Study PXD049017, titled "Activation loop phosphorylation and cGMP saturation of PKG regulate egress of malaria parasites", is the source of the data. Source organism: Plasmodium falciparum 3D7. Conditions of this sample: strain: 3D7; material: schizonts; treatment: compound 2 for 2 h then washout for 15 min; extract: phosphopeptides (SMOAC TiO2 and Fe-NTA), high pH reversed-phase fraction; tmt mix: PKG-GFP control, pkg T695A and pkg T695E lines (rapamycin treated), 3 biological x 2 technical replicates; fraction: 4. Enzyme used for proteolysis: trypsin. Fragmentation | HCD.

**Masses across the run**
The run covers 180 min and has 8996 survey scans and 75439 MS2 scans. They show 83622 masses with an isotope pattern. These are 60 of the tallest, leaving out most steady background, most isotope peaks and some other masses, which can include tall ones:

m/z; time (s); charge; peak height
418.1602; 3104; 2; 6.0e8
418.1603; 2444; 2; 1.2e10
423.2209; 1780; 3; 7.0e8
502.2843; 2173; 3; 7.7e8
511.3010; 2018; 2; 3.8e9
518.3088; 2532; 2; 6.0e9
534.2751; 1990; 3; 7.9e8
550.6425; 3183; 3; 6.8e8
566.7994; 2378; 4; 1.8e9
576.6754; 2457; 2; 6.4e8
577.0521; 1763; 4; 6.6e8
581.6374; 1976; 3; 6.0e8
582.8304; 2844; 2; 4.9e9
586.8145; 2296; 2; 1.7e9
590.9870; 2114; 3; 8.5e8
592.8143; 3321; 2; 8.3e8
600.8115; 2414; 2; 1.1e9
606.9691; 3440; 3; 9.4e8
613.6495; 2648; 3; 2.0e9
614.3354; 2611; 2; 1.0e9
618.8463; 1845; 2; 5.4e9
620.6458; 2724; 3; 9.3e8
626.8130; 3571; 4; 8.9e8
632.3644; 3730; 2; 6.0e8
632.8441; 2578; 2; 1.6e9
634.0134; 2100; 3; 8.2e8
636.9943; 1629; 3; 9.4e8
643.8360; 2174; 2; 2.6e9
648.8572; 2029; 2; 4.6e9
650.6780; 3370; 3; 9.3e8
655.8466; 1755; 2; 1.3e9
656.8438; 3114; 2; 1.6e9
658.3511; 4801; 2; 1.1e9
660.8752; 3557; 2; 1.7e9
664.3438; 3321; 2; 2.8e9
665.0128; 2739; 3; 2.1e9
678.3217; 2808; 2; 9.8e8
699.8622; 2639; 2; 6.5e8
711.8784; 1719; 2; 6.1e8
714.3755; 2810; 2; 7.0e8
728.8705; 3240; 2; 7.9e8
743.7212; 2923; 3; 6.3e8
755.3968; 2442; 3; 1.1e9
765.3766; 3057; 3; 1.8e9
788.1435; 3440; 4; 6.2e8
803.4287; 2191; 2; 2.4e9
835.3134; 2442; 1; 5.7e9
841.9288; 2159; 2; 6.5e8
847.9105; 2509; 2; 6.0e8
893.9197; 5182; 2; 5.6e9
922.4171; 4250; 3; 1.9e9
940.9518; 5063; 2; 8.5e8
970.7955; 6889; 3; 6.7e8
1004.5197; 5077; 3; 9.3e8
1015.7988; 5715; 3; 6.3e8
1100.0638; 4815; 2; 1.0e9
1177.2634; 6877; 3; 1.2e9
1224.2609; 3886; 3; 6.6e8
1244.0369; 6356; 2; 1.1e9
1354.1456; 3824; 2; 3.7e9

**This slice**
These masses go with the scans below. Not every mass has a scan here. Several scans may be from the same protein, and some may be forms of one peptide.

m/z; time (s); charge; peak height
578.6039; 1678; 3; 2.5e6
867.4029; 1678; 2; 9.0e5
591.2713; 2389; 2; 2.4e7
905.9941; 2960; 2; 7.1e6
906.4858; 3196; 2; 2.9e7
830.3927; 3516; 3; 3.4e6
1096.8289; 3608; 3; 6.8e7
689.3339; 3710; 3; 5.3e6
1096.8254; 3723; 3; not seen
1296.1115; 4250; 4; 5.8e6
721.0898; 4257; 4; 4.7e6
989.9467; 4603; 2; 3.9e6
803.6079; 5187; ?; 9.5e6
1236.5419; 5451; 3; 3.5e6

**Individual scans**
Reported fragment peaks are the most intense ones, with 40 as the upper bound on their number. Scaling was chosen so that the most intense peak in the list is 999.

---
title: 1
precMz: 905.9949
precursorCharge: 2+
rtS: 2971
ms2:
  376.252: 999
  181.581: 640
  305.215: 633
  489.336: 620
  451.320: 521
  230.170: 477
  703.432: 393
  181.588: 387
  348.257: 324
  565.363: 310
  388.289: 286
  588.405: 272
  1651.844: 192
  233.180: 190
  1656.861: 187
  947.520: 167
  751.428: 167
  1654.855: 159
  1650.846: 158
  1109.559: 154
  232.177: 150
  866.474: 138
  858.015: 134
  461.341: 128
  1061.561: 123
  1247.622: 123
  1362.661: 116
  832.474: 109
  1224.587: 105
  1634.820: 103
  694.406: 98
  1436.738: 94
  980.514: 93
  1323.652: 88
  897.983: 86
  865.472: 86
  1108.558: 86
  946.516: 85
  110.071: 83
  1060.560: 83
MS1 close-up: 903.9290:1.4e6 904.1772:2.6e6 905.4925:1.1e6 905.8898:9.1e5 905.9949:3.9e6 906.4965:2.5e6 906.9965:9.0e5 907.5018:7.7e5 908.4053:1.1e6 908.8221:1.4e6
Peptide call: (+304.21)-ALVDENNGENK(+304.21)
Estimated confidence: 99%
Source protein: Cell division cycle protein 48 homologue, putative (PF3D7_0619400, C6KT34)
Explained peaks:
mz,ion
305.215,cleaved tag
348.257,a1
376.252,b1
451.320,y1
461.341,a2
489.336,b2
565.363,y2
588.405,b3
694.406,y3
703.432,b4
751.428,y4
832.474,b5
865.472,y5
946.516,b6
1060.560,b7
1108.558,y7

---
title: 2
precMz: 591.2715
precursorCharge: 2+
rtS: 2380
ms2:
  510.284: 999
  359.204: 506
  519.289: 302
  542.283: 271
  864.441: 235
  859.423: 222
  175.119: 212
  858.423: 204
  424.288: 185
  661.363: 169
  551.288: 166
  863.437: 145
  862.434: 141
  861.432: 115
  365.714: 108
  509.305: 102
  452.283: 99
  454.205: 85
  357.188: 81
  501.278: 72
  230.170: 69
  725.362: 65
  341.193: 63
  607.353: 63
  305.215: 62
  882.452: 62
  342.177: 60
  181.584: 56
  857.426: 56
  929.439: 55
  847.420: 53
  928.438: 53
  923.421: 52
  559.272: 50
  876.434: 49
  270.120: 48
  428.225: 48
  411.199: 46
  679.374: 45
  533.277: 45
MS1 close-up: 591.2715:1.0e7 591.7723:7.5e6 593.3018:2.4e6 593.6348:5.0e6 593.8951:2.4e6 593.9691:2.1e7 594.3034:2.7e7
Peptide call: (+304.21)-FGM(+15.99)S(+79.97)PSR
Estimated confidence: 99%
Source protein: Cell division cycle protein 48 homologue, putative (PF3D7_0619400, C6KT34)
Explained peaks:
mz,ion
175.119,y1
305.215,cleaved tag
341.193,y3-H2O
342.177,y3-NH3
359.204,y3
424.288,a1
428.225,y4-H3PO4
452.283,b1
509.305,b2
542.283,precursor-H3PO4++
559.272,precursor-CH4SO++
725.362,b4-H3PO4

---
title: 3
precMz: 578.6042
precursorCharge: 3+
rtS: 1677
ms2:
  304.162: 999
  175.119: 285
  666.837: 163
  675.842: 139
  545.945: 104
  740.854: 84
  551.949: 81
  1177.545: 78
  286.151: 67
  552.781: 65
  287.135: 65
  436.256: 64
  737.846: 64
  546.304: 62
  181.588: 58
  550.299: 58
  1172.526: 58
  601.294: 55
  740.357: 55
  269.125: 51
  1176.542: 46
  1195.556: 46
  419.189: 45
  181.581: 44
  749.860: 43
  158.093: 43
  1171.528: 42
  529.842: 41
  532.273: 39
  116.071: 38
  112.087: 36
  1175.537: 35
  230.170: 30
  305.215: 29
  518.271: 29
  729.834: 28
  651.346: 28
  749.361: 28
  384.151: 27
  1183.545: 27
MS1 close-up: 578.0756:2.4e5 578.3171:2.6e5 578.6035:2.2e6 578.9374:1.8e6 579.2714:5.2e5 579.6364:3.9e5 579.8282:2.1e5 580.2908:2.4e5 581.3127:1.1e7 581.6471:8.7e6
Peptide call: (+304.21)-MNTNNRS(+79.97)IDER
Estimated confidence: 99%
Source protein: Acyl-CoA synthetase (PF3D7_1238800, Q8I535)
Explained peaks:
mz,ion
112.087,imm(R-NH3)
158.093,y1-NH3
175.119,y1
286.151,y2-H2O
287.135,y2-NH3
304.162,y2
305.215,cleaved tag
419.189,y3
436.256,b1
518.271,b6++
532.273,y4
545.945,precursor-H3PO4+++
550.299,b2
552.781,b7-H3PO4++
601.294,y5-H3PO4
651.346,b3
666.837,b9-H3PO4++

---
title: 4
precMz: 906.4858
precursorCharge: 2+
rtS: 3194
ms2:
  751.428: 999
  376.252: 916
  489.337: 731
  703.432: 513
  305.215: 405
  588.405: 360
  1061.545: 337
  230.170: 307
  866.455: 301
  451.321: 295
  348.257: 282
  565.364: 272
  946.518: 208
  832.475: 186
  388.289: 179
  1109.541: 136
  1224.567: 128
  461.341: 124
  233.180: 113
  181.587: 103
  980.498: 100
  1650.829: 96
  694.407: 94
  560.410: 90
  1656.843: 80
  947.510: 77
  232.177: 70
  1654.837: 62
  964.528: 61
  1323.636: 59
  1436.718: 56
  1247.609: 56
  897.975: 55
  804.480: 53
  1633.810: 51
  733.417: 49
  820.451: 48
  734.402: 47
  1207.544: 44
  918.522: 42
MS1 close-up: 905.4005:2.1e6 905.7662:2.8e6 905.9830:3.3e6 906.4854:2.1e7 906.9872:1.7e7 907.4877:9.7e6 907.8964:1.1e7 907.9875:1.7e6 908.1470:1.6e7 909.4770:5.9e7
Compared with scan 1, the neutral mass is about 0.98 Da heavier. Shared peaks include scan 1's b3, b4, b5, b6, y1, y2, y3 and y4. Shifted by that mass: scan 1's b7 to 1061.545, y5 to 866.455, y7 to 1109.541.
Peptide call: (+304.21)-ALVDENN(+0.98)GENK(+304.21)
Estimated confidence: 99%
Source protein: Cell division cycle protein 48 homologue, putative (PF3D7_0619400, C6KT34)
Explained peaks:
mz,ion
305.215,cleaved tag
348.257,a1
376.252,b1
451.321,y1
461.341,a2
489.337,b2
560.410,a3
565.364,y2
588.405,b3
694.407,y3
703.432,b4
733.417,y4-H2O
734.402,y4-NH3
751.428,y4
804.480,a5
832.475,b5
866.455,y5
897.975,precursor-NH3++
918.522,a6
946.518,b6
980.498,y6
1061.545,b7
1109.541,y7
1207.544,y8-NH3
1224.567,y8
1247.609,b9
1323.636,y9
1436.718,y10

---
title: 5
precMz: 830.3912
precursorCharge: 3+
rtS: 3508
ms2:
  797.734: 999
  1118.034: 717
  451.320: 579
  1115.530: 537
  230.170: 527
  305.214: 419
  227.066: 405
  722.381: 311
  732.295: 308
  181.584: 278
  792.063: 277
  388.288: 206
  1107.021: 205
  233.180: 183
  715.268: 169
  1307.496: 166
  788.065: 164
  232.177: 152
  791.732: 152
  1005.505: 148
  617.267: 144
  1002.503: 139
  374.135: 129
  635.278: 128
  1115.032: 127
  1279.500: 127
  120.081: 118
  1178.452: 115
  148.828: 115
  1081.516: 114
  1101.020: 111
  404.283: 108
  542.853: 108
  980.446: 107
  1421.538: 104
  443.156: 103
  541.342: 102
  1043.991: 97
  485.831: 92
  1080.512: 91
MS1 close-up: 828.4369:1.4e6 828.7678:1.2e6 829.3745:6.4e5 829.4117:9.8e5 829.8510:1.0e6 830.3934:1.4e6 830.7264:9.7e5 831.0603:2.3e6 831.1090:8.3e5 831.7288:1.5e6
Peptide call: (+42.01)-S(+79.97)DFSRDMSNNENSK(+304.21)K(+304.21)
Estimated confidence: 90%
Other candidates: (+42.01)-SDFS(+79.97)RDMSNNENSK(+304.21)K(+304.21), 5%
These differ only in where the modification sits.
Source protein: SNARE protein, putative (PF3D7_1324700, C0H5D3)
Explained peaks (top candidate):
mz,ion
120.081,imm(F)
227.066,b2-H3PO4
305.214,cleaved tag
374.135,b3-H3PO4
451.320,y1
485.831,y3++
542.853,y4++
617.267,b5-H3PO4
722.381,y13+++
732.295,b6-H3PO4
797.734,precursor-H3PO4+++
1178.452,b10-H3PO4
1307.496,b11-H3PO4
1421.538,b12-H3PO4

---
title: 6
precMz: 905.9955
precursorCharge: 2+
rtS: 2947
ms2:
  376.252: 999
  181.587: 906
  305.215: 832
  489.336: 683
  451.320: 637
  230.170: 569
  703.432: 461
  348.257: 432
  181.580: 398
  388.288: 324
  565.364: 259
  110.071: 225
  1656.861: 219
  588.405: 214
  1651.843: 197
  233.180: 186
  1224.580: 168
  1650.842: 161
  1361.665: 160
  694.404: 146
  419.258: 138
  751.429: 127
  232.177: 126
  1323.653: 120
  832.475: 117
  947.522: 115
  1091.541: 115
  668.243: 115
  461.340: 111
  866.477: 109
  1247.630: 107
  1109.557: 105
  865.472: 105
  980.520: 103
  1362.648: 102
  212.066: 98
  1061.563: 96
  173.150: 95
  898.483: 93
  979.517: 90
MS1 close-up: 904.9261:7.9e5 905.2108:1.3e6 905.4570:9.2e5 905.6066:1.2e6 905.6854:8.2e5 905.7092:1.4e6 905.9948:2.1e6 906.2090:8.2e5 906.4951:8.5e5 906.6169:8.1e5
The same precursor as scan 1 and at about the same time. Recurring here: that scan's b3, b4, b5, y1, y2, y3, y4 and y5.
Peptide call: (+304.21)-ALVDENNGENK(+304.21)
Estimated confidence: 99%
Source protein: Cell division cycle protein 48 homologue, putative (PF3D7_0619400, C6KT34)
Explained peaks:
mz,ion
305.215,cleaved tag
348.257,a1
376.252,b1
451.320,y1
461.340,a2
489.336,b2
565.364,y2
588.405,b3
694.404,y3
703.432,b4
751.429,y4
832.475,b5
865.472,y5
866.477,y5 isotope
979.517,y6
980.520,y6 isotope
1091.541,y7-NH3

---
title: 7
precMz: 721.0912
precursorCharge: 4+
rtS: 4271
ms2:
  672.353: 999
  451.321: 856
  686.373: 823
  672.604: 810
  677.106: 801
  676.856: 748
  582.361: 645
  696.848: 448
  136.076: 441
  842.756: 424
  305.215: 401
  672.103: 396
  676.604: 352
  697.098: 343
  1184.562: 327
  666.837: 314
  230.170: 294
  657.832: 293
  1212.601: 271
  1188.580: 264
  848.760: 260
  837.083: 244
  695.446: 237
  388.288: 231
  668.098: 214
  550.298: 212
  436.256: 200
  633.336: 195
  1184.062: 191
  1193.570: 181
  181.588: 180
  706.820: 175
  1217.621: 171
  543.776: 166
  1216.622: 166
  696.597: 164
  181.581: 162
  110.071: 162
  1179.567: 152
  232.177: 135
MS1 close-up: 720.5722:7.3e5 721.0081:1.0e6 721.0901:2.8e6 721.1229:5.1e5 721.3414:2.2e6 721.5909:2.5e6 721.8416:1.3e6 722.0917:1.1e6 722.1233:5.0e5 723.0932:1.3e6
Peptide call: (+304.21)-MNT(+79.97)NNRS(+79.97)IDERNNYLMK(+304.21)
Estimated confidence: 85%
Source protein: Acyl-CoA synthetase (PF3D7_1238800, Q8I535)
Explained peaks:
mz,ion
136.076,imm(Y)
305.215,cleaved tag
436.256,b1
451.321,y1
550.298,b2
582.361,y2
633.336,b3-H3PO4
686.373,y8++
695.446,y3
696.597,precursor-H3PO4++++
696.848,precursor-H3PO4++++ isotope
697.098,precursor-H3PO4++++ 2nd isotope
706.820,b9-H3PO4++

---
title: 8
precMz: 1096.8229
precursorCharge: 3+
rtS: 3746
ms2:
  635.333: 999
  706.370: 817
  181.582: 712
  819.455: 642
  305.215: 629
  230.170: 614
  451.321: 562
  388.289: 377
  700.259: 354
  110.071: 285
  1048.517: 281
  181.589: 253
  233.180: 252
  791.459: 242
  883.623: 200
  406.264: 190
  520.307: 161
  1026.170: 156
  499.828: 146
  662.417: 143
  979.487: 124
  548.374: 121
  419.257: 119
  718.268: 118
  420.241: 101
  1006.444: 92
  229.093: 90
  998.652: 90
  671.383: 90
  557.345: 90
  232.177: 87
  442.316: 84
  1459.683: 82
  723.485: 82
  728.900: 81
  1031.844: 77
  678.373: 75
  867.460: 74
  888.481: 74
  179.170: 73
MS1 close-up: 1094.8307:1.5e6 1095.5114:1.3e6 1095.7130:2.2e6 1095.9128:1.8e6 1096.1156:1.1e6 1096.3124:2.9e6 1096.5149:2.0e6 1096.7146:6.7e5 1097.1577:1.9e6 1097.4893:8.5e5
Peptide call: (+304.21)-TNDAIC(+57.02)S(+79.97)NES(+79.97)YNNNNDDK(+304.21)K(+304.21)
Estimated confidence: 55%
Other candidates: (+304.21)-TNDAIC(+57.02)S(+79.97)NESY(+79.97)NNNNDDK(+304.21)K(+304.21), 20%; (+304.21)-TNDAIC(+57.02)SNES(+79.97)Y(+79.97)NNNNDDK(+304.21)K(+304.21), 15%
These differ only in where the modification sits.
Source protein: Tripartite motif protein, putative (PF3D7_1307900, Q8IEN6)
Explained peaks (top candidate):
mz,ion
229.093,internal-NN
305.215,cleaved tag
406.264,b1
442.316,y2++
451.321,y1
499.828,y3++
520.307,b2
557.345,y4++
635.333,b3
671.383,y6++
678.373,a4
706.370,b4
791.459,a5
819.455,b5
883.623,y2
979.487,b6
998.652,y3

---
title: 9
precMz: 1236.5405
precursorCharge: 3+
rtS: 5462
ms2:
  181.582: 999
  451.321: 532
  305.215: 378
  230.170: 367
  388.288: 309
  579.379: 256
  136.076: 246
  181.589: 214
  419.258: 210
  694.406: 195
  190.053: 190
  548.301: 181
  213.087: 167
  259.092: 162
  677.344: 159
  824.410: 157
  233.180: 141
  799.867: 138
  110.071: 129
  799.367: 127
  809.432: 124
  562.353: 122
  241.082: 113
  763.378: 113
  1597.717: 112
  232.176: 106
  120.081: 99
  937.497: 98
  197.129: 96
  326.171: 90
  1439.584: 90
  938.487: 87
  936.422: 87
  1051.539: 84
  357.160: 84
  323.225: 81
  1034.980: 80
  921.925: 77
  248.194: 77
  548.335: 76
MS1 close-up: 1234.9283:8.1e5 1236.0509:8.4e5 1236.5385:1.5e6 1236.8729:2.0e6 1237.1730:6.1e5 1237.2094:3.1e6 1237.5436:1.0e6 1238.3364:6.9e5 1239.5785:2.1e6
Peptide call: (+304.21)-NEEFLNDRC(+57.02)DIC(+57.02)PVYEES(+79.97)DEDDQK(+304.21)
Estimated confidence: 80%
Other candidates: (+304.21)-NEEFLNDRC(+57.02)DIC(+57.02)PVY(+79.97)EESDEDDQK(+304.21), 20%
These differ only in where the modification sits.
Source protein: Cytoadherence linked asexual protein 8 (PF3D7_0831600, A0A143ZVM1)
Explained peaks (top candidate):
mz,ion
120.081,imm(F)
136.076,imm(Y)
305.215,cleaved tag
357.160,internal-C(+57.02)PV
419.258,b1
451.321,y1
548.301,b2
562.353,y2-NH3
579.379,y2
677.344,b3
694.406,y3
799.367,b10++
799.867,b10++ isotope
809.432,y4
824.410,b4
937.497,b5
1051.539,b6
1597.717,b10

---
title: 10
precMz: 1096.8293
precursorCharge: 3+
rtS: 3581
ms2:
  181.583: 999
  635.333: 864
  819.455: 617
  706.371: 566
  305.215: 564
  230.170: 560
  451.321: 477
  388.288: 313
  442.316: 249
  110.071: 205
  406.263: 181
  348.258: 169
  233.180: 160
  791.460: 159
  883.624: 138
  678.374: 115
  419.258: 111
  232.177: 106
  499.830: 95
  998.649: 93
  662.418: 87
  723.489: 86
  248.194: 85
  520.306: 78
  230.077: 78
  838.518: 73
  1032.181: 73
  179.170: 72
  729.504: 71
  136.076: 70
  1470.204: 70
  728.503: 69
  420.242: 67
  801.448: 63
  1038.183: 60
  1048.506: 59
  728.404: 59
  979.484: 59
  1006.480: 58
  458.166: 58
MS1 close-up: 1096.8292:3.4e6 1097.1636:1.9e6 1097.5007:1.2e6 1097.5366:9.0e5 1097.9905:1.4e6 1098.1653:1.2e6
Peptide call: (+304.21)-TNDAIC(+57.02)S(+79.97)NES(+79.97)YNNNNDDK(+304.21)K(+304.21)
Estimated confidence: 65%
Other candidates: (+304.21)-TNDAIC(+57.02)S(+79.97)NESY(+79.97)NNNNDDK(+304.21)K(+304.21), 20%; (+304.21)-TNDAIC(+57.02)SNES(+79.97)Y(+79.97)NNNNDDK(+304.21)K(+304.21), 10%
These differ only in where the modification sits.
Source protein: Tripartite motif protein, putative (PF3D7_1307900, Q8IEN6)
Explained peaks (top candidate):
mz,ion
136.076,imm(Y)
230.077,internal-ND
305.215,cleaved tag
406.263,b1
442.316,y2++
451.321,y1
458.166,internal-NNND
499.830,y3++
520.306,b2
635.333,b3
678.374,a4
706.371,b4
728.404,y7++
791.460,a5
801.448,b5-H2O
819.455,b5
883.624,y2
979.484,b6
998.649,y3
1048.506,b7-H3PO4

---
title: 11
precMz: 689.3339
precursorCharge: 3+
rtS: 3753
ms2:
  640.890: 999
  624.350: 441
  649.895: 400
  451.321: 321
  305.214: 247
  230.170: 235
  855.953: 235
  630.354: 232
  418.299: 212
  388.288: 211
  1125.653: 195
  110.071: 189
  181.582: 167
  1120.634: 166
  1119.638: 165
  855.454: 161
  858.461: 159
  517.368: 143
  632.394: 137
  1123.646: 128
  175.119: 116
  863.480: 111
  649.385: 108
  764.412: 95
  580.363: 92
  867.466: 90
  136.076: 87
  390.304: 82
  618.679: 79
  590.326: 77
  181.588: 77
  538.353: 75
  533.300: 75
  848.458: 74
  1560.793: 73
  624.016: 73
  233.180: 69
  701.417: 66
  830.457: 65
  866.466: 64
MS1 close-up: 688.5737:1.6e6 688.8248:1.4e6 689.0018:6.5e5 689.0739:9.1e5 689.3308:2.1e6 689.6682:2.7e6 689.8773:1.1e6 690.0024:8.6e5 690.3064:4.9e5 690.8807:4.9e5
Peptide call: (+304.21)-FK(+304.21)ES(+79.97)S(+79.97)ENVTTR
Estimated confidence: 35%
Other candidates: (+304.21)-NNYSNNINHMDNRR, 10%
Different peptides fit this precursor.
Source protein: Protein phosphatase PPM5, putative (PF3D7_0810300, C0H4T6), if the peptide is right
Explained peaks (top candidate):
mz,ion
175.119,y1
305.214,cleaved tag
590.326,y5

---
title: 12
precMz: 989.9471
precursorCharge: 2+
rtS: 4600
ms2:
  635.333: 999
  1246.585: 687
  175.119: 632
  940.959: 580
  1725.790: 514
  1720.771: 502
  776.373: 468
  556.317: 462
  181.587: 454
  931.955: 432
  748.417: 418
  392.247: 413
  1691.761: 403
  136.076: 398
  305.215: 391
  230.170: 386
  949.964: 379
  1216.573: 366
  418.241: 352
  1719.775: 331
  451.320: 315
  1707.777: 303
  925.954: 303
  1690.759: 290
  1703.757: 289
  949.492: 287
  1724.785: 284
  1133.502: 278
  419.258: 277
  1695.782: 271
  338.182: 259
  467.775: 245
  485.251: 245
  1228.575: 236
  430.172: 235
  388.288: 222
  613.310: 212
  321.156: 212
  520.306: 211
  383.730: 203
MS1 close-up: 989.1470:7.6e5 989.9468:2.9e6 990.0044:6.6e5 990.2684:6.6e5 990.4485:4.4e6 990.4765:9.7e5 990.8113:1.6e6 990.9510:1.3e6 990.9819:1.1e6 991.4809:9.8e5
Peptide call: (+304.21)-SQDLSNSS(+79.97)YQFYR
Estimated confidence: 75%
Other candidates: (+304.21)-SQDLSNS(+79.97)SYQFYR, 20%
These differ only in where the modification sits.
Source protein: SNARE protein, putative (PF3D7_1324700, C0H5D3)
Explained peaks (top candidate):
mz,ion
136.076,imm(Y)
175.119,y1
305.215,cleaved tag
321.156,y2-NH3
338.182,y2
392.247,b1
485.251,y3
520.306,b2
613.310,y4
635.333,b3
748.417,b4
776.373,y5
940.959,precursor-H3PO4++
949.492,b6
1133.502,y9-H3PO4
1246.585,y10-H3PO4

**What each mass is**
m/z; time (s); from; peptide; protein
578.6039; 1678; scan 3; (+304.21)-MNTNNRS(+79.97)IDER; Acyl-CoA synthetase (Q8I535)
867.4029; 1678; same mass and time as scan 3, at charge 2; (+304.21)-MNTNNRS(+79.97)IDER; Acyl-CoA synthetase (Q8I535)
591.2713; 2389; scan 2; (+304.21)-FGM(+15.99)S(+79.97)PSR; Cell division cycle protein 48 homologue, putative (C6KT34)
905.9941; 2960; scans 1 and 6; (+304.21)-ALVDENNGENK(+304.21); Cell division cycle protein 48 homologue, putative (C6KT34)
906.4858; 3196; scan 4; (+304.21)-ALVDENN(+0.98)GENK(+304.21); Cell division cycle protein 48 homologue, putative (C6KT34)
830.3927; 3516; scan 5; (+42.01)-S(+79.97)DFSRDMSNNENSK(+304.21)K(+304.21) (site uncertain); SNARE protein, putative (C0H5D3)
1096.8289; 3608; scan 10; (+304.21)-TNDAIC(+57.02)S(+79.97)NES(+79.97)YNNNNDDK(+304.21)K(+304.21) (site uncertain); Tripartite motif protein, putative (Q8IEN6)
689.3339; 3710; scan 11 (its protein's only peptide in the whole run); (+304.21)-FK(+304.21)ES(+79.97)S(+79.97)ENVTTR (only a guess); Protein phosphatase PPM5, putative (C0H4T6), if the peptide is right (rests on one peptide)
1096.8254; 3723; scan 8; (+304.21)-TNDAIC(+57.02)S(+79.97)NES(+79.97)YNNNNDDK(+304.21)K(+304.21) (site uncertain); Tripartite motif protein, putative (Q8IEN6)
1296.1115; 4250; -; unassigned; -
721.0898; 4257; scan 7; (+304.21)-MNT(+79.97)NNRS(+79.97)IDERNNYLMK(+304.21); Acyl-CoA synthetase (Q8I535)
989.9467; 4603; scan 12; (+304.21)-SQDLSNSS(+79.97)YQFYR (site uncertain); SNARE protein, putative (C0H5D3)
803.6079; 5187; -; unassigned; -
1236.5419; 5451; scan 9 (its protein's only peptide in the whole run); (+304.21)-NEEFLNDRC(+57.02)DIC(+57.02)PVYEES(+79.97)DEDDQK(+304.21) (site uncertain); Cytoadherence linked asexual protein 8 (A0A143ZVM1) (rests on one peptide)

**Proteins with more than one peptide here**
- Scans 1, 2, 4 and 6: 2 peptides of Cell division cycle protein 48 homologue, putative (PF3D7_0619400, C6KT34). These scans cover residues 9-19 and 509-515 of its 828 residues.
- Scans 3 and 7: 2 peptides of Acyl-CoA synthetase (PF3D7_1238800, Q8I535). These scans cover residues 333-349 of its 792 residues.
- Scans 5 and 12: 2 peptides of SNARE protein, putative (PF3D7_1324700, C0H5D3). These scans cover residues 2-16 and 197-209 of its 221 residues.